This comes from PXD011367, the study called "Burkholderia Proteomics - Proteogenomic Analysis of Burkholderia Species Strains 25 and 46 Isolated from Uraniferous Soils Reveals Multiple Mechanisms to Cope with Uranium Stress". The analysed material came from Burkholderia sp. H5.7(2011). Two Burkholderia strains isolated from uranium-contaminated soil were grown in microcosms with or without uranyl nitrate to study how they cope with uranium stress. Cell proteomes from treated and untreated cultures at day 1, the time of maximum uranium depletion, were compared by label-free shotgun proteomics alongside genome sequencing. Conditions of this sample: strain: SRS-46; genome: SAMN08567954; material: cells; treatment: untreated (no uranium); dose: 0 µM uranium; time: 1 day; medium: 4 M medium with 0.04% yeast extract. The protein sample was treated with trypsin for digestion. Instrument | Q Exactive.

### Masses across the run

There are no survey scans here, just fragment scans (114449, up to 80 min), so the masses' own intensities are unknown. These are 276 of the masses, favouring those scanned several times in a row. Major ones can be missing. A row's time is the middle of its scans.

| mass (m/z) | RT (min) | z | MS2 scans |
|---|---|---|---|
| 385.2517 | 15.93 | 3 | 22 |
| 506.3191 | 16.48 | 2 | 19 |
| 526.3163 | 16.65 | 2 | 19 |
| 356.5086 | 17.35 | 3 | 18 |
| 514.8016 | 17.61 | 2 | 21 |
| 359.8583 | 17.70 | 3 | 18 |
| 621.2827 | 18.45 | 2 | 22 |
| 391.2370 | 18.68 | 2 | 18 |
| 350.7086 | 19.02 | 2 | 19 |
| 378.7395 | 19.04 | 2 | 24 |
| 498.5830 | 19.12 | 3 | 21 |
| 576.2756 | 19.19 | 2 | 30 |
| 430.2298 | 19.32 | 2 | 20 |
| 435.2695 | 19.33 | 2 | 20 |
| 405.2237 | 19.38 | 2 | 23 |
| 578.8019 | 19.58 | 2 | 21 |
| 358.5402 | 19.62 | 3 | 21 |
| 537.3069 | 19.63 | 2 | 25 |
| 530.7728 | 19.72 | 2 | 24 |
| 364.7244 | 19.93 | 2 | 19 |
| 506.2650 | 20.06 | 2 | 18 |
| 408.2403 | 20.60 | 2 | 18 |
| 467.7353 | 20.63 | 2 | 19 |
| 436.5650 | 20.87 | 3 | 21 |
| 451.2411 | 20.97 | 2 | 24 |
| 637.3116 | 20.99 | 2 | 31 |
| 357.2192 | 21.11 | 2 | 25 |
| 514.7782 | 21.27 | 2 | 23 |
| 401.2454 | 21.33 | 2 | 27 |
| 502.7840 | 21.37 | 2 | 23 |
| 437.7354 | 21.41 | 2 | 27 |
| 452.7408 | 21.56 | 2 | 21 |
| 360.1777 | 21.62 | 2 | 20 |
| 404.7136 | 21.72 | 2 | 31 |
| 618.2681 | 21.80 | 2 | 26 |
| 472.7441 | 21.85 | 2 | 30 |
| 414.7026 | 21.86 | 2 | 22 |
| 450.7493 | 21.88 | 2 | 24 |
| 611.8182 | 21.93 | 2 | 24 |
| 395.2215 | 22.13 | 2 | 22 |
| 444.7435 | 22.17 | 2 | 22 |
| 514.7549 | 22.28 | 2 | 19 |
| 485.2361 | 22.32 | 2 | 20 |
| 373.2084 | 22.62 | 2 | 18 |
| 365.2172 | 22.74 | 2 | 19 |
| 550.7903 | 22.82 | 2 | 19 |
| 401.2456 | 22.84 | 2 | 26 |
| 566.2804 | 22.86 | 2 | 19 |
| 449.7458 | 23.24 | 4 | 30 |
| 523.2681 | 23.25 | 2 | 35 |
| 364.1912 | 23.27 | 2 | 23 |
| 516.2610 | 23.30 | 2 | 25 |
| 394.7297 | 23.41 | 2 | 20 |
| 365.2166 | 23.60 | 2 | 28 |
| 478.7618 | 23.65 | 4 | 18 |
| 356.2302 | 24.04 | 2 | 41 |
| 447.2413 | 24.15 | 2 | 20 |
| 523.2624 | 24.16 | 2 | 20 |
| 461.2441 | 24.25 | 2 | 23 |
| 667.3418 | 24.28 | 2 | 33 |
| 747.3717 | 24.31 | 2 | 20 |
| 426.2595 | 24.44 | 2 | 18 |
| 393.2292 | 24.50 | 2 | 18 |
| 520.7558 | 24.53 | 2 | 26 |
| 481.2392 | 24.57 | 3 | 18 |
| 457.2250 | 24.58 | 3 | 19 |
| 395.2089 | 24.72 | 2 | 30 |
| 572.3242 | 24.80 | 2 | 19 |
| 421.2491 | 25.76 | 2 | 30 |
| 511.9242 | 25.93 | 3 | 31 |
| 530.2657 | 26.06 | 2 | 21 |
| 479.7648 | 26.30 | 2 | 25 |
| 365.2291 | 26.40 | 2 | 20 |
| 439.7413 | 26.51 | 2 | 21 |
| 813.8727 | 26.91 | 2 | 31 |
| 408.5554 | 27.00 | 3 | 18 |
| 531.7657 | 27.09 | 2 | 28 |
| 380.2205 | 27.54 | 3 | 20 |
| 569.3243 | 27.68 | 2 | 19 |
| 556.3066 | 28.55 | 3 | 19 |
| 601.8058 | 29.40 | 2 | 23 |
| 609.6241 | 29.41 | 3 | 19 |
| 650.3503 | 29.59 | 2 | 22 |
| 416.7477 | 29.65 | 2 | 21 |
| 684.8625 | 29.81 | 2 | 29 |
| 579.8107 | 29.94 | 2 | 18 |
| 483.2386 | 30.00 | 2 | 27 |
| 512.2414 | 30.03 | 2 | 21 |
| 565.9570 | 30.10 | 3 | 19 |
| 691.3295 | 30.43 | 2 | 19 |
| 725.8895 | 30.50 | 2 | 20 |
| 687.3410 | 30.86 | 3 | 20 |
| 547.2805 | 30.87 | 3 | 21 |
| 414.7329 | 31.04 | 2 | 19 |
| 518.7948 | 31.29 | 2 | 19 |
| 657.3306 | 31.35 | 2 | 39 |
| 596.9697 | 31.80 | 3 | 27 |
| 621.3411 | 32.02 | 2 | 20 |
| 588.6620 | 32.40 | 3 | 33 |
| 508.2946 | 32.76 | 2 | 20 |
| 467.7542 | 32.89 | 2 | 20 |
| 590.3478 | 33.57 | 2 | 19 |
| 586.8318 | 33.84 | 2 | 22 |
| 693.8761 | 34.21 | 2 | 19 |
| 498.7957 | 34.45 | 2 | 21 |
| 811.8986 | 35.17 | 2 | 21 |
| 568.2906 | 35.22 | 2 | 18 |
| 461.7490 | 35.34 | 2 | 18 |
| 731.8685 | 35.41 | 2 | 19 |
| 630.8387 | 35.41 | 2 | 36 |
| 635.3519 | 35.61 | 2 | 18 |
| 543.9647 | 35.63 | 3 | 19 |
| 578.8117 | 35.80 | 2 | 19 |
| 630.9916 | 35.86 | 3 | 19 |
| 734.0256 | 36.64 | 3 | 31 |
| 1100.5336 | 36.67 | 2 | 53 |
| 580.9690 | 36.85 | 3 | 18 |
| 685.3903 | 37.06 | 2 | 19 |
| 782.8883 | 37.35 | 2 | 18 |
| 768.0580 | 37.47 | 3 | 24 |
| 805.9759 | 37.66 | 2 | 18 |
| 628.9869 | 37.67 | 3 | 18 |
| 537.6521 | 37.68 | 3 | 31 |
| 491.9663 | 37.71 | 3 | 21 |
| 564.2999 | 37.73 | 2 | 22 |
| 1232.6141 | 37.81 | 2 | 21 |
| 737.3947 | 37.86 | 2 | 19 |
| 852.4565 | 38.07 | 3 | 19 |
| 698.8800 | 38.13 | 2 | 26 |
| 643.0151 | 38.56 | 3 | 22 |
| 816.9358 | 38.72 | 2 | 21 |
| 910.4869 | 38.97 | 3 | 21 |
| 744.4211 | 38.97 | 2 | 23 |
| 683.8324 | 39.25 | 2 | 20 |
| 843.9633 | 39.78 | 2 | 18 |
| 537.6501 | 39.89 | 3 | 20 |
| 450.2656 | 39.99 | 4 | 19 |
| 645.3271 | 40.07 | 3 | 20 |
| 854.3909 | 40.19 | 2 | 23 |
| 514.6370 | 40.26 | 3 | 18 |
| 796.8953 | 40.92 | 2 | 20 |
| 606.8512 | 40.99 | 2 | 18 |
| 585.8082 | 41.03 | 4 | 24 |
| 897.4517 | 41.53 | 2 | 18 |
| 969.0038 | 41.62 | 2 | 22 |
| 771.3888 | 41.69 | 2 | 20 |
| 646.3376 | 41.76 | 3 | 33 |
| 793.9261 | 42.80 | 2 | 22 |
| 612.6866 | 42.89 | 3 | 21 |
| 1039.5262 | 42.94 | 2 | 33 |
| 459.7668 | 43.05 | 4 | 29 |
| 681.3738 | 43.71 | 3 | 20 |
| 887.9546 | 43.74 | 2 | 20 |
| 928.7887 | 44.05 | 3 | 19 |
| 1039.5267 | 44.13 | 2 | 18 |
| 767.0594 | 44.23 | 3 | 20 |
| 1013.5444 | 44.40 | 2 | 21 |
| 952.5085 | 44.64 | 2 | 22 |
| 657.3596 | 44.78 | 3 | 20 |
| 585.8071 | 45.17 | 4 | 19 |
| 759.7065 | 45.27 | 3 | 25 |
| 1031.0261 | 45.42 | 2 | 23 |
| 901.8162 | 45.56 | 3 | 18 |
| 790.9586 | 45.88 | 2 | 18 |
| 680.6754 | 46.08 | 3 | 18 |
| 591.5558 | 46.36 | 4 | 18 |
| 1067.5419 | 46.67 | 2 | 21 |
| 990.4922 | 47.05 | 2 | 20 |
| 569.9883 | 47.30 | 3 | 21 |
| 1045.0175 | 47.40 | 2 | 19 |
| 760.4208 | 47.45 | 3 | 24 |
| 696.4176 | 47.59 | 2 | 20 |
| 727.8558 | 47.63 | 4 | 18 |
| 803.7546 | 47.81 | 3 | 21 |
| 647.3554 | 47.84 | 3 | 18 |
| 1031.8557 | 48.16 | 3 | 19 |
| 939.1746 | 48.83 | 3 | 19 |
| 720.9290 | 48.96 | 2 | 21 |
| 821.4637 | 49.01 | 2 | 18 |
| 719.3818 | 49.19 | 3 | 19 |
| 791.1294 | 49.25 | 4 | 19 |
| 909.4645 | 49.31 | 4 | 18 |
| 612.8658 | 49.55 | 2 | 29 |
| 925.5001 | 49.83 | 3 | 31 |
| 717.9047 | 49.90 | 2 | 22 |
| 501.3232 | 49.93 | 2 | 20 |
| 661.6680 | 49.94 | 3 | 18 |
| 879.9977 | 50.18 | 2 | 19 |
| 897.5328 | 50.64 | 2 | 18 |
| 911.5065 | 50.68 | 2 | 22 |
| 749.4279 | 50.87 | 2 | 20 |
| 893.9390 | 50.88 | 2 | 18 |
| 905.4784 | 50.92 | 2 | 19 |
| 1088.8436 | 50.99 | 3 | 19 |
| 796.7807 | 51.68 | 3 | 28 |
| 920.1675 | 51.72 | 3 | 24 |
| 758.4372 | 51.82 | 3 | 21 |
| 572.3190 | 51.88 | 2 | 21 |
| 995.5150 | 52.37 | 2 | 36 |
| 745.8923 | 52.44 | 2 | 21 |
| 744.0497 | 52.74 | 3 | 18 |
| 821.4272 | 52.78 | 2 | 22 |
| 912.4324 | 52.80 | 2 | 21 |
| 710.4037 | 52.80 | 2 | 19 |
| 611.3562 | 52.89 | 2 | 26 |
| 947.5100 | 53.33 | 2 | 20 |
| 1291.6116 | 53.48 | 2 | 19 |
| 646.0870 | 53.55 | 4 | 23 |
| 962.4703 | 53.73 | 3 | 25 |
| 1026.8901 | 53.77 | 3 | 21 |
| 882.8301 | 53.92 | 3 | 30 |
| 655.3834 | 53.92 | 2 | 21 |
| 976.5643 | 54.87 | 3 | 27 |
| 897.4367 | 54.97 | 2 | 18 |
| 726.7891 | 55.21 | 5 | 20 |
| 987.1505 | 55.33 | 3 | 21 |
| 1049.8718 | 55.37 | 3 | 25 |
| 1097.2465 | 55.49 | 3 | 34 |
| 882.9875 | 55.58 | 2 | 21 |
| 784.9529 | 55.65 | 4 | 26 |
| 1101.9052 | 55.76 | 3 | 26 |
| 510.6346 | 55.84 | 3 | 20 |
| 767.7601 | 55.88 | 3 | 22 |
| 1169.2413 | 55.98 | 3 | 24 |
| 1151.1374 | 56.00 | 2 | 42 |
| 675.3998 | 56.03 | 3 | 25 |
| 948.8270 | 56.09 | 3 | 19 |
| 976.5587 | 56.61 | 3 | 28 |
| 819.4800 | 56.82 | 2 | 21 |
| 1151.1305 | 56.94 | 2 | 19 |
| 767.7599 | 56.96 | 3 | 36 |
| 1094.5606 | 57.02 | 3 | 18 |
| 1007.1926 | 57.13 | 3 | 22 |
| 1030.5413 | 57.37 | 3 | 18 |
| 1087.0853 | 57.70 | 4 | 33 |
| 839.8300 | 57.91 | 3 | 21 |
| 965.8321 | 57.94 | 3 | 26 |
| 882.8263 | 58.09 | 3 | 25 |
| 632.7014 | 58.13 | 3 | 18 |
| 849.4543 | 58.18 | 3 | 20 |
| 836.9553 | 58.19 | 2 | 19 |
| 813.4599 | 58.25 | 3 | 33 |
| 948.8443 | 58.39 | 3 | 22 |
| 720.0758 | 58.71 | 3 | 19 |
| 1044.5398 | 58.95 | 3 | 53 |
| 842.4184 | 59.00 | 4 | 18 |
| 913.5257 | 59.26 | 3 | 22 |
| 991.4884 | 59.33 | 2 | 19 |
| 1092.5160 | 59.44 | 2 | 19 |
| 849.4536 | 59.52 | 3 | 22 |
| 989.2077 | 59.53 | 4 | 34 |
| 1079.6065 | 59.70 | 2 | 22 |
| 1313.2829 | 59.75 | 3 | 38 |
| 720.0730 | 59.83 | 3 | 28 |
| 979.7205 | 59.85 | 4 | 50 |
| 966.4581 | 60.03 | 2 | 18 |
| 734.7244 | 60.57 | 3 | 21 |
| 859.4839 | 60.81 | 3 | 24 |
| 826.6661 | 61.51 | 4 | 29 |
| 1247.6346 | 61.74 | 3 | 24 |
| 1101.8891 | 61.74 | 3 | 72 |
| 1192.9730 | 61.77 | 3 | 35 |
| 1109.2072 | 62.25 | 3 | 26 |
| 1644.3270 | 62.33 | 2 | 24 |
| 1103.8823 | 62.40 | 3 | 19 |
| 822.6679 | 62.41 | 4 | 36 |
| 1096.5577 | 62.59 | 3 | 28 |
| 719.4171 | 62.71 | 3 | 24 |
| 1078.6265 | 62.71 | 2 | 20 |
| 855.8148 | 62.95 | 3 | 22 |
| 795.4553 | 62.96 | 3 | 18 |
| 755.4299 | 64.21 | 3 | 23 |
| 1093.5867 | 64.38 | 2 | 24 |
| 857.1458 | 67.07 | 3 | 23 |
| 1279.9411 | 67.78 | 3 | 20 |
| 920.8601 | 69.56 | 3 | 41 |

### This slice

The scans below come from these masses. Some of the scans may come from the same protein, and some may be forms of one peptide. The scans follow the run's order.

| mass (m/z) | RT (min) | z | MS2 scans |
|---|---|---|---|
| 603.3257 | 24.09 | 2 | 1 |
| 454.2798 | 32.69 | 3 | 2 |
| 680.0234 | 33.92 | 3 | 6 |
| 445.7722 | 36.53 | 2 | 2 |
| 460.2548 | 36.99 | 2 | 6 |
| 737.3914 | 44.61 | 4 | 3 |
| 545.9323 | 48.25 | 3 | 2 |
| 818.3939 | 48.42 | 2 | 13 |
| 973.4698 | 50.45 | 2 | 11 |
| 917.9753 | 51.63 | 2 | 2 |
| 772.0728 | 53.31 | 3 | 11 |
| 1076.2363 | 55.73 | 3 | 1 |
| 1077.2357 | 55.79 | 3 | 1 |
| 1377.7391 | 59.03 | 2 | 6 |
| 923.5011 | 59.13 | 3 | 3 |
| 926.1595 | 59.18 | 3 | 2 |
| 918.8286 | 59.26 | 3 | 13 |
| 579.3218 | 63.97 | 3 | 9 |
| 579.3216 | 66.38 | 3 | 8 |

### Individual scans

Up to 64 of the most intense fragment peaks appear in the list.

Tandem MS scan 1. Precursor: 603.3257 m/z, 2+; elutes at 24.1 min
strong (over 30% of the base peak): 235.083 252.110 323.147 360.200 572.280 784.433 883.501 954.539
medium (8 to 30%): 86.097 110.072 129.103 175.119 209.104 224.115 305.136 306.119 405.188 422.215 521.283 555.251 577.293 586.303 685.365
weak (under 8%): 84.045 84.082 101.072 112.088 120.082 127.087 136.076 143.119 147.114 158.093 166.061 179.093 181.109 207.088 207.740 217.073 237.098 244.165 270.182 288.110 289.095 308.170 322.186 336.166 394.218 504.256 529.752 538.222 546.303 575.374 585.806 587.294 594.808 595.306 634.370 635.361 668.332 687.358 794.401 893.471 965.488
Rank 1: NHAVVLPDANR (0.99)
Fragment ions:
| m/z | ion |
|---|---|
| 86.097 | immonium L/I |
| 110.072 | immonium H |
| 112.088 | immonium R-NH3 |
| 158.093 | y1-NH3 |
| 175.119 | y1 |
| 181.109 | int HA-CO |
| 209.104 | int HA |
| 224.115 | a2 |
| 235.083 | b2-NH3 |
| 252.110 | b2 |
| 270.182 | int AVV |
| 305.136 | b3-H2O |
| 306.119 | b3-NH3 |
| 308.170 | int HAV |
| 323.147 | b3 |
| 360.200 | y3 |
| 394.218 | a4 |
| 405.188 | b4-NH3 |
| 422.215 | b4 |
| 504.256 | b5-NH3 |
| 521.283 | b5 |
| 546.303 | y10^2 |
| 555.251 | y5-NH3 |
| 572.280 | y5 |
| 594.808 | prec-NH3^2 |
| 595.306 | prec-NH3^2 13C |
| 634.370 | b6 |
| 668.332 | y6-NH3 |
| 685.365 | y6 |
| 784.433 | y7 |
| 883.501 | y8 |
| 954.539 | y9 |

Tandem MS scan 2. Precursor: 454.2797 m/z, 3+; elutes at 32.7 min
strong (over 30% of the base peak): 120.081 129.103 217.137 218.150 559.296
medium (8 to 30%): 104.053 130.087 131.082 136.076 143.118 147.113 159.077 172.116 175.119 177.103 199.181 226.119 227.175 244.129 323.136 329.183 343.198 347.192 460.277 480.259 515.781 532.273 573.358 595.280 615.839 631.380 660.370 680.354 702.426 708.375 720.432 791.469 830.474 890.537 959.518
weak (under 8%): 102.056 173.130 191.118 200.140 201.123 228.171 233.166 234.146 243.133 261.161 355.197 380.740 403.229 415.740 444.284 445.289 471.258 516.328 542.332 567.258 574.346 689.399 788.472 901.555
Rank 1: VKDKVAFLIEAK (0.99)
Fragment ions:
| m/z | ion |
|---|---|
| 102.056 | immonium E |
| 120.081 | immonium F |
| 129.103 | y1-H2O |
| 130.087 | y1-NH3 |
| 147.113 | y1 |
| 200.140 | y2-H2O |
| 201.123 | y2-NH3 |
| 218.150 | y2 |
| 228.171 | b2 |
| 329.183 | y3-H2O |
| 343.198 | b3 |
| 347.192 | y3 |
| 460.277 | y4 |
| 573.358 | y5 |
| 631.380 | y11^2 |
| 702.426 | y6-H2O |
| 720.432 | y6 |
| 788.472 | b7 |
| 791.469 | y7 |
| 890.537 | y8 |
| 901.555 | b8 |

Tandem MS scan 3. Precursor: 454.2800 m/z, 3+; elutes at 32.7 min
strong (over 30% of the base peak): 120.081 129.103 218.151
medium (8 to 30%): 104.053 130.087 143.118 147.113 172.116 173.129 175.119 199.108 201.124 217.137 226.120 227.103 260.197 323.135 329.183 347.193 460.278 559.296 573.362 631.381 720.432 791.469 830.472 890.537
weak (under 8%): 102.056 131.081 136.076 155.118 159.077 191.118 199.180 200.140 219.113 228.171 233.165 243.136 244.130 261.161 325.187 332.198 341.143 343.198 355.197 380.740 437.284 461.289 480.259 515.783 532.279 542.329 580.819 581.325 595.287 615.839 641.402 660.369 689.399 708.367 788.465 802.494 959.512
Same precursor as scan 2 and at about the same time. Shared peaks include that scan's y2, y3, y4, y5, y6, y7, y8 and y11^2.
Rank 1: VKDKVAFLIEAK (0.99)
Fragment ions:
| m/z | ion |
|---|---|
| 102.056 | immonium E |
| 120.081 | immonium F |
| 129.103 | y1-H2O |
| 130.087 | y1-NH3 |
| 147.113 | y1 |
| 200.140 | y2-H2O |
| 201.124 | y2-NH3 |
| 218.151 | y2 |
| 228.171 | b2 |
| 325.187 | b3-H2O |
| 329.183 | y3-H2O |
| 332.198 | int AFL |
| 343.198 | b3 |
| 347.193 | y3 |
| 460.278 | y4 |
| 573.362 | y5 |
| 631.381 | y11^2 |
| 641.402 | b6 |
| 720.432 | y6 |
| 788.465 | b7 |
| 791.469 | y7 |
| 890.537 | y8 |

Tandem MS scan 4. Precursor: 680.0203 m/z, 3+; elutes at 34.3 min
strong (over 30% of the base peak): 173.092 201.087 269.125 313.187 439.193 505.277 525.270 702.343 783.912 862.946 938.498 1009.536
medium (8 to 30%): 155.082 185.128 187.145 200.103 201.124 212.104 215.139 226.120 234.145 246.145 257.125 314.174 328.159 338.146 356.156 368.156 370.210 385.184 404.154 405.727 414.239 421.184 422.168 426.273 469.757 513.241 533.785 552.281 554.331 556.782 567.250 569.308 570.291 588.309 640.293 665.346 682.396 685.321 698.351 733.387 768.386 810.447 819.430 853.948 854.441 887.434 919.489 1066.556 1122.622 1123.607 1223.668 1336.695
Rank 1: LAQLQQQQAGAAGAPNGSTLN (0.99)
Fragment ions:
| m/z | ion |
|---|---|
| 185.128 | b2 |
| 200.103 | int AGA |
| 226.120 | int GAP |
| 246.145 | y2 |
| 257.125 | int QAG |
| 269.125 | int PNG |
| 313.187 | b3 |
| 328.159 | int QQA |
| 356.156 | int PNGS |
| 370.210 | int QLQ |
| 385.184 | int QQQ |
| 426.273 | b4 |
| 513.241 | int QQQQ |
| 554.331 | b5 |
| 570.291 | int PNGSTL |
| 682.396 | b6 |
| 685.321 | y7-NH3 |
| 702.343 | y7 |
| 810.447 | b7 |
| 938.498 | b8 |
| 1009.536 | b9 |
| 1066.556 | b10 |
| 1336.695 | b14 |

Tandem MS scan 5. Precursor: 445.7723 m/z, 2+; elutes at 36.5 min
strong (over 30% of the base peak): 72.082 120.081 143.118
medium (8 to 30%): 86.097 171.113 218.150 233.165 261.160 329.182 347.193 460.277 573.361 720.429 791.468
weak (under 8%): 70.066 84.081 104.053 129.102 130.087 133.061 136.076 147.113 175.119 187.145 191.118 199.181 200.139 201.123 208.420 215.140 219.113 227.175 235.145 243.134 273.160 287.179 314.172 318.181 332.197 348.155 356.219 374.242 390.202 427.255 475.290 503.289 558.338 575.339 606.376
Compared with scan 2, the neutral mass is about 470.29 Da lighter. The peaks in common include that scan's y1, y2, y3, y4, y5, y6 and y7. Moved by the same mass: that scan's b7 to 318.181 (b3 here).
Rank 1: VAFLIEAK (0.99)
Fragment ions:
| m/z | ion |
|---|---|
| 72.082 | immonium V |
| 84.081 | immonium K-NH3 |
| 86.097 | immonium L/I |
| 120.081 | immonium F |
| 129.102 | y1-H2O |
| 130.087 | y1-NH3 |
| 143.118 | a2 |
| 147.113 | y1 |
| 171.113 | b2 |
| 191.118 | int AF-CO |
| 199.181 | int LI-CO |
| 200.139 | y2-H2O |
| 201.123 | y2-NH3 |
| 215.140 | int IE-CO |
| 218.150 | y2 |
| 219.113 | int AF |
| 227.175 | int LI |
| 233.165 | int FL-CO |
| 243.134 | int IE |
| 261.160 | int FL |
| 314.172 | int IEA |
| 318.181 | b3 |
| 329.182 | y3-H2O |
| 332.197 | int AFL |
| 347.193 | y3 |
| 356.219 | int LIE |
| 374.242 | int FLI |
| 427.255 | int LIEA |
| 460.277 | y4 |
| 503.289 | int FLIE |
| 573.361 | y5 |
| 720.429 | y6 |
| 791.468 | y7 |

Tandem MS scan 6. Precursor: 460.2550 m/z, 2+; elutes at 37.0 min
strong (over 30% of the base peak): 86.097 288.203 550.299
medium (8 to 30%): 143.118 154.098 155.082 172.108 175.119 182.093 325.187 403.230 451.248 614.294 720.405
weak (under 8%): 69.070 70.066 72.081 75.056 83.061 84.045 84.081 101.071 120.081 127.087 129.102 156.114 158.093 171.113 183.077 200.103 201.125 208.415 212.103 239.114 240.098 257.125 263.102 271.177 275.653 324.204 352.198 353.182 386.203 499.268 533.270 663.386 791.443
Rank 1: QAGIFDIR (0.99)
Fragment ions:
| m/z | ion |
|---|---|
| 84.045 | immonium Q-NH3 |
| 86.097 | immonium L/I |
| 101.071 | a1 |
| 120.081 | immonium F |
| 143.118 | int GI-CO |
| 158.093 | y1-NH3 |
| 171.113 | int GI |
| 172.108 | a2 |
| 175.119 | y1 |
| 182.093 | b2-H2O |
| 183.077 | b2-NH3 |
| 200.103 | b2 |
| 239.114 | b3-H2O |
| 240.098 | b3-NH3 |
| 257.125 | b3 |
| 263.102 | int FD |
| 271.177 | y2-NH3 |
| 275.653 | y4^2 |
| 288.203 | y2 |
| 352.198 | b4-H2O |
| 353.182 | b4-NH3 |
| 386.203 | y3-NH3 |
| 403.230 | y3 |
| 451.248 | prec-H2O^2 |
| 499.268 | b5-H2O |
| 533.270 | y4-NH3 |
| 550.299 | y4 |
| 614.294 | b6-H2O |
| 663.386 | y5 |
| 720.405 | y6 |
| 791.443 | y7 |

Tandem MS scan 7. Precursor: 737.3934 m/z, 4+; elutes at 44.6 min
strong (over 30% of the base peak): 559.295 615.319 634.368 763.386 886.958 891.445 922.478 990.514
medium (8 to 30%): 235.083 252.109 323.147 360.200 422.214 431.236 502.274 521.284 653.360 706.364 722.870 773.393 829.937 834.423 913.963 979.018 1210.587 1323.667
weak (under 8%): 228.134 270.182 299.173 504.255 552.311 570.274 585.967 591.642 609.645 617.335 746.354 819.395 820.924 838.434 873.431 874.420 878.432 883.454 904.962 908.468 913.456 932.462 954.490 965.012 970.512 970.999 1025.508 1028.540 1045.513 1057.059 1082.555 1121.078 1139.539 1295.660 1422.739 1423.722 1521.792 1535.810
Against scan 1, this peptide measures about 1740.91 Da heavier. Recurring here: that scan's b2, b3, b4, b5 and b6.
Rank 1: NHAVVLPDANREQTINALVGAGFGAAGQR (0.65); or NHAVVLPDANREQTLNALVGAGFGAAGQR (0.30)
The I/L forms fit the peaks equally well.
Fragment ions for the leading candidate:
| m/z | ion |
|---|---|
| 228.134 | int IN |
| 235.083 | b2-NH3 |
| 252.109 | b2 |
| 270.182 | int AVV |
| 299.173 | int INA |
| 323.147 | b3 |
| 360.200 | y3 |
| 422.214 | b4 |
| 431.236 | y4 |
| 502.274 | y5 |
| 504.255 | b5-NH3 |
| 521.284 | b5 |
| 559.295 | y6 |
| 591.642 | b16^3 |
| 615.319 | b17^3 |
| 634.368 | b6 |
| 706.364 | y7 |
| 722.870 | b13^2 |
| 746.354 | y8-NH3 |
| 763.386 | y8 |
| 773.393 | b14^2 |
| 820.924 | b15-H2O^2 |
| 829.937 | b15^2 |
| 834.423 | y9 |
| 874.420 | y10-NH3 |
| 886.958 | b16^2 |
| 891.445 | y10 |
| 913.963 | b17-NH3^2 |
| 922.478 | b17^2 |
| 970.512 | b18-NH3^2 |
| 979.018 | b18^2 |
| 990.514 | y11 |
| 1057.059 | b20^2 |

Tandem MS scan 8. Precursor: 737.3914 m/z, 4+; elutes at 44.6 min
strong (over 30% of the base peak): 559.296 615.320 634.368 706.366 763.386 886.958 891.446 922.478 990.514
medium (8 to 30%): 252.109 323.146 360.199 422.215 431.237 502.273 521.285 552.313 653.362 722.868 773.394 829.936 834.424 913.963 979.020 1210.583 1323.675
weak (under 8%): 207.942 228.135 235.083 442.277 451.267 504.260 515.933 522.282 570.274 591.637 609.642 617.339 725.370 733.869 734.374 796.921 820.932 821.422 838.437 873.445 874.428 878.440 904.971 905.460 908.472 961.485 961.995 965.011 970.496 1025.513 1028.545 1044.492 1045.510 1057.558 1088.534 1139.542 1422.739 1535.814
Compared with scan 1, the neutral mass is about 1740.90 Da heavier. The peaks in common include that scan's b2, b3, b4, b5 and b6.
Rank 1: NHAVVLPDANREQTINALVGAGFGAAGQR (0.65); or NHAVVLPDANREQTLNALVGAGFGAAGQR (0.30)
The I/L forms fit the peaks equally well.
Fragment ions for the leading candidate:
| m/z | ion |
|---|---|
| 228.135 | int IN |
| 235.083 | b2-NH3 |
| 252.109 | b2 |
| 323.146 | b3 |
| 360.199 | y3 |
| 422.215 | b4 |
| 431.237 | y4 |
| 502.273 | y5 |
| 504.260 | b5-NH3 |
| 515.933 | b14^3 |
| 521.285 | b5 |
| 559.296 | y6 |
| 591.637 | b16^3 |
| 615.320 | b17^3 |
| 617.339 | b6-NH3 |
| 634.368 | b6 |
| 706.366 | y7 |
| 722.868 | b13^2 |
| 763.386 | y8 |
| 773.394 | b14^2 |
| 820.932 | b15-H2O^2 |
| 821.422 | b15-NH3^2 |
| 829.936 | b15^2 |
| 834.424 | y9 |
| 878.440 | b16-NH3^2 |
| 886.958 | b16^2 |
| 891.446 | y10 |
| 913.963 | b17-NH3^2 |
| 922.478 | b17^2 |
| 970.496 | b18-NH3^2 |
| 979.020 | b18^2 |
| 990.514 | y11 |
| 1028.545 | b19^2 |

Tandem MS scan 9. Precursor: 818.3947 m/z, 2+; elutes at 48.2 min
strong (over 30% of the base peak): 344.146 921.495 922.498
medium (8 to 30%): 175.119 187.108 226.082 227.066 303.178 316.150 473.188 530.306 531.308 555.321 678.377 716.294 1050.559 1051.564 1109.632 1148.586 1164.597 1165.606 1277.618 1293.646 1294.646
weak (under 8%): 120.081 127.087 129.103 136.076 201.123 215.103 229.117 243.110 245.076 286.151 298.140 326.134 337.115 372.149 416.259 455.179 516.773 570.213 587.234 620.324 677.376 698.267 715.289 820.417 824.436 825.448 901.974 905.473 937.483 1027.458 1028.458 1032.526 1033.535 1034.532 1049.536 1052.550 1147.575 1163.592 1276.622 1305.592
Rank 1: [Acetyl]-SDVENQPFFNIQR (0.99)
Fragment ions:
| m/z | ion |
|---|---|
| 120.081 | immonium F |
| 175.119 | y1 |
| 187.108 | int DV-CO |
| 201.123 | int VE-CO |
| 215.103 | int DV |
| 227.066 | b2-H2O |
| 229.117 | int VE |
| 243.110 | int NQ |
| 245.076 | b2 |
| 286.151 | y2-NH3 |
| 303.178 | y2 |
| 316.150 | a3 |
| 326.134 | b3-H2O |
| 344.146 | b3 |
| 372.149 | int ENQ |
| 416.259 | y3 |
| 455.179 | b4-H2O |
| 473.188 | b4 |
| 516.773 | y8-NH3^2 |
| 530.306 | y4 |
| 570.213 | b5-NH3 |
| 587.234 | b5 |
| 677.376 | y5 |
| 698.267 | b6-NH3 |
| 715.289 | b6 |
| 824.436 | y6 |
| 921.495 | y7 |
| 1032.526 | y8-NH3 |
| 1049.536 | y8 |
| 1163.592 | y9 |

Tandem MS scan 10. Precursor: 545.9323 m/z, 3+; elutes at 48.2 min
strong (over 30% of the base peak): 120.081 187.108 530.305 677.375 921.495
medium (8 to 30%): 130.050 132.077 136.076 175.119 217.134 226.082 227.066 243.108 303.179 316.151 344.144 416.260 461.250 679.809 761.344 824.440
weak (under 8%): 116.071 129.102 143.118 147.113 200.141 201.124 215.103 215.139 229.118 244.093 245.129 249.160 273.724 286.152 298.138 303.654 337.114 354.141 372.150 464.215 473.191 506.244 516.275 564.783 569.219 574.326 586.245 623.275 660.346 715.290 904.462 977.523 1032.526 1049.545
Same neutral mass as scan 9, in a different charge state and at about the same time. Recurring here: that scan's y1, y2, y3, y4, y5, y6, y7 and y8.
Rank 1: [Acetyl]-SDVENQPFFNIQR (0.99)
Fragment ions:
| m/z | ion |
|---|---|
| 120.081 | immonium F |
| 130.050 | b1 |
| 175.119 | y1 |
| 187.108 | int DV-CO |
| 201.124 | int VE-CO |
| 215.103 | int DV |
| 217.134 | int PF-CO |
| 226.082 | int EN-H2O |
| 227.066 | b2-H2O |
| 229.118 | int VE |
| 243.108 | int NQ |
| 244.093 | int EN |
| 245.129 | int PF |
| 286.152 | y2-NH3 |
| 303.179 | y2 |
| 316.151 | a3 |
| 344.144 | b3 |
| 354.141 | int ENQ-H2O |
| 372.150 | int ENQ |
| 416.260 | y3 |
| 461.250 | y7^2 |
| 473.191 | b4 |
| 506.244 | int PFFN |
| 530.305 | y4 |
| 569.219 | b5-H2O |
| 660.346 | y5-NH3 |
| 677.375 | y5 |
| 715.290 | b6 |
| 824.440 | y6 |
| 904.462 | y7-NH3 |
| 921.495 | y7 |
| 1032.526 | y8-NH3 |
| 1049.545 | y8 |

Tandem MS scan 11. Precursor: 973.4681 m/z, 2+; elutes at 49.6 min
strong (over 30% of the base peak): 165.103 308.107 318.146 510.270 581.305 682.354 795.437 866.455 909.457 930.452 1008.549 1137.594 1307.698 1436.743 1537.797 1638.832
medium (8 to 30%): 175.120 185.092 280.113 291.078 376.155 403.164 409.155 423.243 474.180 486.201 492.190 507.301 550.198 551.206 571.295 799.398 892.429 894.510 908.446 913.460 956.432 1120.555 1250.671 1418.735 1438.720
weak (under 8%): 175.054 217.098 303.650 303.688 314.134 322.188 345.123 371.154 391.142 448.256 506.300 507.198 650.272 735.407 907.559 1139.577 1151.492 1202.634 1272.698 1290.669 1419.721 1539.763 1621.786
Rank 1: TC[Carbamidomethyl]HTQISHWLTGTTFR (0.50); or other (0.50)
Fragment ions:
| m/z | ion |
|---|---|
| 175.120 | y1 |
| 322.188 | y2 |
| 371.154 | a3 |
| 581.305 | y5 |
| 682.354 | y6 |
| 795.437 | y7 |

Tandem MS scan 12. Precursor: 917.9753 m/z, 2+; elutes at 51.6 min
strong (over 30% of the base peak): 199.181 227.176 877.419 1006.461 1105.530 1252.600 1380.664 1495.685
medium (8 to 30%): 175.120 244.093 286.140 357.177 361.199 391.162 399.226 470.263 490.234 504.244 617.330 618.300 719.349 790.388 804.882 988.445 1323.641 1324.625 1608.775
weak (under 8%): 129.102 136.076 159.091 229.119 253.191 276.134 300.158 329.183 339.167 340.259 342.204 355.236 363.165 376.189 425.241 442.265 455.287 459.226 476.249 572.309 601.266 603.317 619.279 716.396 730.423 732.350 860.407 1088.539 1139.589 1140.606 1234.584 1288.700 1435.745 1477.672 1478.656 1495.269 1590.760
Rank 1: LLIDGAFVESATNE[Methyl]WR (0.80); or other (0.20)
Fragment ions:
| m/z | ion |
|---|---|
| 159.091 | immonium W |
| 175.120 | y1 |
| 199.181 | a2 |
| 227.176 | b2 |
| 229.119 | int ID |
| 244.093 | int DGA |
| 276.134 | int GAF |
| 286.140 | int IDG |
| 340.259 | b3 |
| 342.204 | int LID |
| 357.177 | int IDGA |
| 361.199 | y2 |
| 376.189 | int FVE |
| 391.162 | int DGAF |
| 399.226 | int LIDG |
| 455.287 | b4 |
| 618.300 | y4 |
| 719.349 | y5 |
| 730.423 | b7 |
| 790.388 | y6 |
| 804.882 | y14^2 |
| 877.419 | y7 |
| 988.445 | y8-H2O |
| 1006.461 | y8 |
| 1105.530 | y9 |
| 1234.584 | y10-H2O |
| 1252.600 | y10 |
| 1323.641 | y11 |
| 1380.664 | y12 |
| 1477.672 | y13-H2O |
| 1478.656 | y13-NH3 |
| 1495.685 | y13 |
| 1590.760 | y14-H2O |
| 1608.775 | y14 |

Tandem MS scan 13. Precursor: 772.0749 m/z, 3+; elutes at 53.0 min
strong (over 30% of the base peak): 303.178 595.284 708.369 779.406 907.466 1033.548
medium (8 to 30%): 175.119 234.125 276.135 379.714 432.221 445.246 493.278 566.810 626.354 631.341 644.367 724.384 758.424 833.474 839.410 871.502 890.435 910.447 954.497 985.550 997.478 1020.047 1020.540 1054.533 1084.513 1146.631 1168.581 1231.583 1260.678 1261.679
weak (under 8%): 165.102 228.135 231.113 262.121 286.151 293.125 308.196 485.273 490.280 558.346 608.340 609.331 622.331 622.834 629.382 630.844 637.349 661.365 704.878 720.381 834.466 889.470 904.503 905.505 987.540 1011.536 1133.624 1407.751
Rank 1: AGFPPIHLAEINFQALYEQR (0.99)
Fragment ions:
| m/z | ion |
|---|---|
| 175.119 | y1 |
| 228.135 | int IN |
| 234.125 | int NF-CO |
| 262.121 | int NF |
| 276.135 | b3 |
| 286.151 | y2-NH3 |
| 303.178 | y2 |
| 308.196 | int PPI |
| 432.221 | y3 |
| 595.284 | y4 |
| 622.331 | b12-NH3^2 |
| 622.834 | b12-NH3^2 13C |
| 629.382 | int PPIHLA |
| 630.844 | b12^2 |
| 631.341 | b12^2 13C |
| 661.365 | int PIHLAE |
| 708.369 | y5 |
| 720.381 | b7 |
| 779.406 | y6 |
| 833.474 | b8 |
| 890.435 | y7-NH3 |
| 904.503 | b9 |
| 905.505 | b9 13C |
| 907.466 | y7 |
| 1011.536 | y17-NH3^2 |
| 1020.047 | y17^2 |
| 1033.548 | b10 |
| 1054.533 | y8 |
| 1146.631 | b11 |
| 1168.581 | y9 |
| 1260.678 | b12 |
| 1261.679 | b12 13C |
| 1407.751 | b13 |
Probable co-eluting peptide: QTVTTLPGSSIFSSADSFAMIR (3+, m/z 772.73): y4 490.280, y5 637.349, b6 644.367, y6 724.384, y7 839.410, y8 910.447, y9 997.478, y10 1084.513, y11 1231.583

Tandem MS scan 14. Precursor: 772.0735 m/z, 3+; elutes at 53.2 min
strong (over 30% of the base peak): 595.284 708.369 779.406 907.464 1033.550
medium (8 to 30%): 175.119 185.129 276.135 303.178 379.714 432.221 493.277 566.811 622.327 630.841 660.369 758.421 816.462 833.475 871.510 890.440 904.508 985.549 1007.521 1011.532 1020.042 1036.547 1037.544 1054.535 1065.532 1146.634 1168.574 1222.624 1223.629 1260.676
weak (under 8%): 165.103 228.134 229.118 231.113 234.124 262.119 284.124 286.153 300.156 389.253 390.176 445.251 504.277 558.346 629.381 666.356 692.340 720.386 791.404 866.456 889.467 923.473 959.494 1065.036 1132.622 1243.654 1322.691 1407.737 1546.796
Same precursor as scan 13 and at about the same time. The peaks in common include that scan's y3, y4, y5, y6, y7, y8, y9 and y17^2.
Rank 1: AGFPPIHLAEINFQALYEQR (0.99)
Fragment ions:
| m/z | ion |
|---|---|
| 175.119 | y1 |
| 185.129 | int LA |
| 228.134 | int IN |
| 234.124 | int NF-CO |
| 262.119 | int NF |
| 276.135 | b3 |
| 286.153 | y2-NH3 |
| 303.178 | y2 |
| 390.176 | int NFQ |
| 432.221 | y3 |
| 595.284 | y4 |
| 622.327 | b12-NH3^2 |
| 629.381 | int PPIHLA |
| 630.841 | b12^2 |
| 708.369 | y5 |
| 720.386 | b7 |
| 779.406 | y6 |
| 833.475 | b8 |
| 890.440 | y7-NH3 |
| 904.508 | b9 |
| 907.464 | y7 |
| 1011.532 | y17-NH3^2 |
| 1020.042 | y17^2 |
| 1033.550 | b10 |
| 1054.535 | y8 |
| 1146.634 | b11 |
| 1168.574 | y9 |
| 1243.654 | b12-NH3 |
| 1260.676 | b12 |
| 1407.737 | b13 |

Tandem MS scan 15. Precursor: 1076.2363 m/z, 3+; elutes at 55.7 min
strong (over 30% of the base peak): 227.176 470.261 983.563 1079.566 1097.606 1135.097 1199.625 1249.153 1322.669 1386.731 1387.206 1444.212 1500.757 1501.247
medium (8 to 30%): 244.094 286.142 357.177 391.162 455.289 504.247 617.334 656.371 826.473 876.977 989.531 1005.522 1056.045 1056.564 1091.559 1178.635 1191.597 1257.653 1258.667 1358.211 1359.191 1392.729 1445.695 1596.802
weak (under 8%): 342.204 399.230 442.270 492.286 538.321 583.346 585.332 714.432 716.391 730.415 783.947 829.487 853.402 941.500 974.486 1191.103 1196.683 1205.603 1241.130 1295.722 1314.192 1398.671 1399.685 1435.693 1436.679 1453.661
Rank 1: LLIDGAFVESATNEWRDIVNPATQQVLAR (0.99)
Fragment ions:
| m/z | ion |
|---|---|
| 227.176 | b2 |
| 244.094 | int NE |
| 286.142 | int IDG |
| 342.204 | int LID |
| 357.177 | int IDGA |
| 391.162 | int DGAF |
| 399.230 | y7-H2O^2 |
| 455.289 | b4 |
| 492.286 | y9^2 |
| 583.346 | b6 |
| 714.432 | y6 |
| 730.415 | b7 |
| 829.487 | b8 |
| 983.563 | y9 |
| 1005.522 | y17^2 |
| 1056.045 | y18^2 |
| 1091.559 | y19^2 |
| 1097.606 | y10 |
| 1135.097 | y20^2 |
| 1191.103 | y21-NH3^2 |
| 1191.597 | y21-NH3^2 13C |
| 1196.683 | y11 |
| 1199.625 | y21^2 |
| 1249.153 | y22^2 |
| 1322.669 | y23^2 |
| 1358.211 | y24^2 |
| 1386.731 | y25^2 |
| 1435.693 | y26-NH3^2 |
| 1444.212 | y26^2 |
| 1500.757 | y27^2 |
| 1501.247 | y27^2 13C |

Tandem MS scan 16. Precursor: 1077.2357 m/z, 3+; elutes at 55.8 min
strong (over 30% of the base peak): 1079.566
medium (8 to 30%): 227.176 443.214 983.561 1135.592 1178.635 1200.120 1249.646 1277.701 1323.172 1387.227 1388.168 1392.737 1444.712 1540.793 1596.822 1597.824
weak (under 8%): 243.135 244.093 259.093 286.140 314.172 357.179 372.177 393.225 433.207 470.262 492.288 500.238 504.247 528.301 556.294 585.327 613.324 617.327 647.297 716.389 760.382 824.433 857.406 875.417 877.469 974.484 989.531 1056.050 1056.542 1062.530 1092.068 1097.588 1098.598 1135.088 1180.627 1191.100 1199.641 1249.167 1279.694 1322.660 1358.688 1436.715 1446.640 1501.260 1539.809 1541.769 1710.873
Rank 1: LLIDGAFVESATNEWRDIVN[Deamidated]PATQQVLAR as its M+2 isotope (0.80); or LLIDGAFVESATN[Deamidated]EWRDIVNPATQQVLAR as its M+2 isotope (0.05); or other (0.15)
Fragment ions for the leading candidate:
| m/z | ion |
|---|---|
| 227.176 | b2 |
| 244.093 | int DGA |
| 286.140 | int IDG |
| 357.179 | int IDGA |
| 443.214 | int DIVN[Deamidated] |
| 492.288 | y9^2 |
| 983.561 | y9 |
| 1056.542 | y18^2 |
| 1092.068 | y19^2 |
| 1098.598 | y10 |
| 1135.592 | y20^2 |
| 1180.627 | y11-NH3 |
| 1191.100 | y21-H2O^2 |
| 1199.641 | b12-H2O |
| 1200.120 | y21^2 |
| 1249.646 | y22^2 |
| 1323.172 | y23^2 |
| 1358.688 | y24^2 |
| 1444.712 | y26^2 |
| 1501.260 | y27^2 |

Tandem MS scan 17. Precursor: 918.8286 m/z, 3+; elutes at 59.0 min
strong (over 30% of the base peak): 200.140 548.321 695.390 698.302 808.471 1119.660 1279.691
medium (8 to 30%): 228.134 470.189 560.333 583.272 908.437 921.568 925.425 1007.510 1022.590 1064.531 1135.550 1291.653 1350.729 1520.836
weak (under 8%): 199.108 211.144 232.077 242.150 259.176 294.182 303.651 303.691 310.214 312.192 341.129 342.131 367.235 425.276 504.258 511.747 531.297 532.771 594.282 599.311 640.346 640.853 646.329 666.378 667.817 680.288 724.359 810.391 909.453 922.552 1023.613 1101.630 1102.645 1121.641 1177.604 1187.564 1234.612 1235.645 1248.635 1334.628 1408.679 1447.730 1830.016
Rank 1: NIPDEQLDPLVGIAC[Carbamidomethyl]PTILFPYLR (0.99)
Fragment ions:
| m/z | ion |
|---|---|
| 199.108 | int PT |
| 200.140 | a2 |
| 211.144 | int IP |
| 228.134 | b2 |
| 232.077 | int AC[Carbamidomethyl] |
| 242.150 | int QL |
| 294.182 | int PTI-H2O |
| 310.214 | int PLV |
| 312.192 | int PTI |
| 342.131 | int PDE |
| 367.235 | int PLVG |
| 425.276 | int PTIL |
| 470.189 | int PDEQ |
| 531.297 | y4-NH3 |
| 548.321 | y4 |
| 560.333 | y9^2 |
| 583.272 | int PDEQL |
| 640.346 | y10^2 |
| 640.853 | y10^2 13C |
| 680.288 | b6-NH3 |
| 695.390 | y5 |
| 698.302 | int PDEQLD |
| 808.471 | y6 |
| 810.391 | b7 |
| 921.568 | y7 |
| 925.425 | b8 |
| 1022.590 | y8 |
| 1101.630 | y9-H2O |
| 1102.645 | y9-NH3 |
| 1119.660 | y9 |
| 1135.550 | b10 |
| 1234.612 | b11 |
| 1279.691 | y10 |
| 1291.653 | b12 |
| 1350.729 | y11 |
| 1520.836 | y13 |
| 1830.016 | y16 |

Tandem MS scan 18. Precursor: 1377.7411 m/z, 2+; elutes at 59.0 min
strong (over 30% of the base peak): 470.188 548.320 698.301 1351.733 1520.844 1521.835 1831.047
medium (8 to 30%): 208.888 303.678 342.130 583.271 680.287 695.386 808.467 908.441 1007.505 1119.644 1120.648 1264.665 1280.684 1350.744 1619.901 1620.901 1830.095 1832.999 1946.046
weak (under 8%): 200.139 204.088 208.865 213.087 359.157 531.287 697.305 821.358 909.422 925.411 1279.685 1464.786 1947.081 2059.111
The same neutral mass as scan 17, at another charge and at about the same time. Shared peaks include that scan's b8, y4, y5, y6, y9, y10, y11 and y13.
Rank 1: NIPDEQLDPLVGIAC[Carbamidomethyl]PTILFPYLR (0.90)
Fragment ions:
| m/z | ion |
|---|---|
| 200.139 | a2 |
| 342.130 | int PDE |
| 470.188 | int PDEQ |
| 531.287 | y4-NH3 |
| 548.320 | y4 |
| 583.271 | int PDEQL |
| 680.287 | b6-NH3 |
| 695.386 | y5 |
| 697.305 | b6 |
| 698.301 | int PDEQLD |
| 808.467 | y6 |
| 925.411 | b8 |
| 1119.644 | y9 |
| 1120.648 | y9 13C |
| 1279.685 | y10 |
| 1350.744 | y11 |
| 1520.844 | y13 |
| 1521.835 | y13 13C |
| 1619.901 | y14 |
| 1620.901 | y14 13C |

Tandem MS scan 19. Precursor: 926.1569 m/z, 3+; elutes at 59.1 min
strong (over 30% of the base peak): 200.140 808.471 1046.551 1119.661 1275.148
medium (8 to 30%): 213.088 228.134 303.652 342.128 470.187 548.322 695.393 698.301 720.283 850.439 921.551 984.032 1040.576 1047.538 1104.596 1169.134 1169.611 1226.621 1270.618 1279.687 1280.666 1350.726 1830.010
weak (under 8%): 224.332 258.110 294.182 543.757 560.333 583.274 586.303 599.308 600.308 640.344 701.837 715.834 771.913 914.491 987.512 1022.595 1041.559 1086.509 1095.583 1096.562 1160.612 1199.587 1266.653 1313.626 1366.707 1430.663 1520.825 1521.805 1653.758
Compared with scan 18, this peptide measures about 21.98 Da heavier. Recurring here: that scan's y4, y5, y6, y9, y10, y11 and y13.
Rank 1: NIPDEQLDPLVGIAC[Carbamidomethyl]PTILFPYLR + a sodium ion in place of a proton (+21.982 Da) (site open) (0.90)
Fragment ions:
| m/z | ion |
|---|---|
| 200.140 | a2 |
| 213.088 | int PD |
| 228.134 | b2 |
| 258.110 | int EQ |
| 342.128 | int PDE |
| 470.187 | int PDEQ |
| 548.322 | y4 |
| 560.333 | y9^2 |
| 583.274 | int PDEQL |
| 640.344 | y10^2 |
| 695.393 | y5 |
| 720.283 | int PDEQLD[Cation:Na] |
| 808.471 | y6 |
| 850.439 | y22^3 |
| 921.551 | y7 |
| 984.032 | y17^2 |
| 1022.595 | y8 |
| 1040.576 | y18^2 |
| 1095.583 | y19-H2O^2 |
| 1104.596 | y19^2 |
| 1119.661 | y9 |
| 1160.612 | y20-NH3^2 |
| 1169.134 | y20^2 |
| 1226.621 | y21^2 |
| 1266.653 | y22-NH3^2 |
| 1275.148 | y22^2 |
| 1279.687 | y10 |
| 1313.626 | b12 |
| 1350.726 | y11 |
| 1520.825 | y13 |
| 1830.010 | y16 |

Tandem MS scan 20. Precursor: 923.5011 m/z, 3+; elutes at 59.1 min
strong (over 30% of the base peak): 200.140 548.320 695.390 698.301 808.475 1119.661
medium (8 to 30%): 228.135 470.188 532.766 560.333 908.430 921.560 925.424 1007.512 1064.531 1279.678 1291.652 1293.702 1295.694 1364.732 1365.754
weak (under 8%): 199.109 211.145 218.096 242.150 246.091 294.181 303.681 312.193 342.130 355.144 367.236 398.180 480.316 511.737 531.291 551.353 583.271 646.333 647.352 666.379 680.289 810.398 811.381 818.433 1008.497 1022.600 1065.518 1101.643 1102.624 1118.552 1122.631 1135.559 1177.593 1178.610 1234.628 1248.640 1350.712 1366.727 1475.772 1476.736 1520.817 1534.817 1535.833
Compared with scan 18, this peptide measures about 14.01 Da heavier. Recurring here: that scan's b8, y4, y5, y6 and y9. Shifted by that mass: scan 18's y10 to 1293.702, y11 to 1364.732.
Rank 1: NIPDEQLDPLVGIAC[Propionamide]PTILFPYLR (0.90)
Fragment ions:
| m/z | ion |
|---|---|
| 199.109 | int PT |
| 200.140 | a2 |
| 211.145 | int IP |
| 218.096 | int AC[Propionamide]-CO |
| 228.135 | b2 |
| 242.150 | int QL |
| 246.091 | int AC[Propionamide] |
| 294.181 | int PTI-H2O |
| 312.193 | int PTI |
| 342.130 | int PDE |
| 367.236 | int PLVG |
| 470.188 | int PDEQ |
| 480.316 | int PLVGI |
| 531.291 | y4-NH3 |
| 548.320 | y4 |
| 551.353 | int PLVGIA |
| 560.333 | y9^2 |
| 583.271 | int PDEQL |
| 647.352 | y10^2 |
| 680.289 | b6-NH3 |
| 695.390 | y5 |
| 698.301 | int PDEQLD |
| 808.475 | y6 |
| 810.398 | b7 |
| 921.560 | y7 |
| 925.424 | b8 |
| 1022.600 | y8 |
| 1101.643 | y9-H2O |
| 1102.624 | y9-NH3 |
| 1118.552 | b10-NH3 |
| 1119.661 | y9 |
| 1135.559 | b10 |
| 1234.628 | b11 |
| 1291.652 | b12 |
| 1293.702 | y10 |
| 1364.732 | y11 |
| 1475.772 | b14 |

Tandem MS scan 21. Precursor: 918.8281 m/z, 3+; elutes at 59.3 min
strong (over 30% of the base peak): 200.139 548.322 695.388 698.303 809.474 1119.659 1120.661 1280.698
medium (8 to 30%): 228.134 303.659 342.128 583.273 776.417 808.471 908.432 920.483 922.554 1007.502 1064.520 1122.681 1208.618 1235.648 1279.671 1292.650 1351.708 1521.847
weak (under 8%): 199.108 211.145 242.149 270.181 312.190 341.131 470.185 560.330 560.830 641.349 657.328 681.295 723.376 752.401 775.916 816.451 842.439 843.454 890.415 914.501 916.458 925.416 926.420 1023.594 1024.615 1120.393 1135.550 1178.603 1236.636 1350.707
The same precursor as scan 17 and at about the same time. The peaks in common include that scan's b10, y4, y5, y6, y9, y9^2, y10 and y11.
Rank 1: NIPDEQLDPLVGIAC[Carbamidomethyl]PTILFPYLR (0.90)
Fragment ions:
| m/z | ion |
|---|---|
| 200.139 | a2 |
| 228.134 | b2 |
| 242.149 | int GIA |
| 270.181 | int LVG |
| 312.190 | int PTI |
| 342.128 | int PDE |
| 470.185 | int PDEQ |
| 548.322 | y4 |
| 560.330 | y9^2 |
| 560.830 | y9^2 13C |
| 583.273 | int PDEQL |
| 695.388 | y5 |
| 752.401 | y13-NH3^2 |
| 808.471 | y6 |
| 925.416 | b8 |
| 1119.659 | y9 |
| 1135.550 | b10 |
| 1279.671 | y10 |
| 1350.707 | y11 |

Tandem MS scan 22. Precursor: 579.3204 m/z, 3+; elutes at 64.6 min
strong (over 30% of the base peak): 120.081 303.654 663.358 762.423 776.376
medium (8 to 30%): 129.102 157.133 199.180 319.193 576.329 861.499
Rank 1: LAESVFEVVVSGTVTAK (0.90)
Fragment ions:
| m/z | ion |
|---|---|
| 120.081 | immonium F |
| 129.102 | y1-H2O |
| 157.133 | a2 |
| 319.193 | y3 |
| 576.329 | y6 |
| 663.358 | y7 |
| 762.423 | y8 |
| 776.376 | b7 |
| 861.499 | y9 |

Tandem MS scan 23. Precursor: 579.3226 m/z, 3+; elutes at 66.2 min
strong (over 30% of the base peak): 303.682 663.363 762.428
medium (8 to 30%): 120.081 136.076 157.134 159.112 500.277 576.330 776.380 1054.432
Same precursor as scan 22, but 2 min later. The peaks in common include that scan's b7, y6, y7 and y8.
Rank 1: LAESVFEVVVSGTVTAK (0.90)
Fragment ions:
| m/z | ion |
|---|---|
| 120.081 | immonium F |
| 157.134 | a2 |
| 500.277 | b5 |
| 576.330 | y6 |
| 663.363 | y7 |
| 762.428 | y8 |
| 776.380 | b7 |

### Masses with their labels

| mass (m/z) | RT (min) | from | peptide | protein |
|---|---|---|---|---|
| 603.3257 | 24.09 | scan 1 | NHAVVLPDANR | methylmalonate-semialdehyde dehydrogenase (CoA acylating) (A0A118KKS5) |
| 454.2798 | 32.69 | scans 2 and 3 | VKDKVAFLIEAK | secB |
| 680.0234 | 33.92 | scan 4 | LAQLQQQQAGAAGAPNGSTLN | secB |
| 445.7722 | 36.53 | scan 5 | VAFLIEAK | secB |
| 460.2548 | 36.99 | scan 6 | QAGIFDIR | secB |
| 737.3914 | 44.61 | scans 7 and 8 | NHAVVLPDANREQTINALVGAGFGAAGQR (I or L uncertain) | methylmalonate-semialdehyde dehydrogenase (CoA acylating) (A0A118KKS5) |
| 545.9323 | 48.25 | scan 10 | [Acetyl]-SDVENQPFFNIQR | secB |
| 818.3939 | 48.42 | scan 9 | [Acetyl]-SDVENQPFFNIQR | secB |
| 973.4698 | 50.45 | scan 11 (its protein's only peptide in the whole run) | TC[Carbamidomethyl]HTQISHWLTGTTFR (only a guess) | Aspartate--tRNA(Asn) ligase (A0AB74D192), if the peptide is right (rests on one peptide) |
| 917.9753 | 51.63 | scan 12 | LLIDGAFVESATNE[Methyl]WR (uncertain) | methylmalonate-semialdehyde dehydrogenase (CoA acylating) (A0A118KKS5), if the peptide is right |
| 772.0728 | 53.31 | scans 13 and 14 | AGFPPIHLAEINFQALYEQR | secB |
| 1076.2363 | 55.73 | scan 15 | LLIDGAFVESATNEWRDIVNPATQQVLAR | methylmalonate-semialdehyde dehydrogenase (CoA acylating) (A0A118KKS5) |
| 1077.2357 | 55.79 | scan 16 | LLIDGAFVESATNEWRDIVN[Deamidated]PATQQVLAR as its M+2 isotope (uncertain) | methylmalonate-semialdehyde dehydrogenase (CoA acylating) (A0A118KKS5) |
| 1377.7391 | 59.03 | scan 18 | NIPDEQLDPLVGIAC[Carbamidomethyl]PTILFPYLR | secB |
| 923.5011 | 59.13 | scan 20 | NIPDEQLDPLVGIAC[Propionamide]PTILFPYLR | secB |
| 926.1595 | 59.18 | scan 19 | NIPDEQLDPLVGIAC[Carbamidomethyl]PTILFPYLR + a sodium ion in place of a proton (+21.982 Da) (site open) | secB |
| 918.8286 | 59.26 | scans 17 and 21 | NIPDEQLDPLVGIAC[Carbamidomethyl]PTILFPYLR | secB |
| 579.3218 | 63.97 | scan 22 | LAESVFEVVVSGTVTAK | secB |
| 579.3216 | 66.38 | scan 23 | LAESVFEVVVSGTVTAK | secB |

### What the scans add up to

- Scans 1, 7, 8, 15 and 16: 3 peptides of methylmalonate-semialdehyde dehydrogenase (CoA acylating) (WS90_00215, A0A118KKS5, Burkholderia cepacia). These scans cover residues 13-41 and 259-287 of its 504 residues. Scan 12 may belong here too.
- Scans 2, 3, 4, 5, 6, 9, 10, 13, 14, 17, 18, 19, 20, 21, 22 and 23: 8 peptides of Protein-export protein SecB (secB, A0A117WV07, Burkholderia ubonensis). These scans cover residues 2-14, 50-110 and 120-160 of its 160 residues.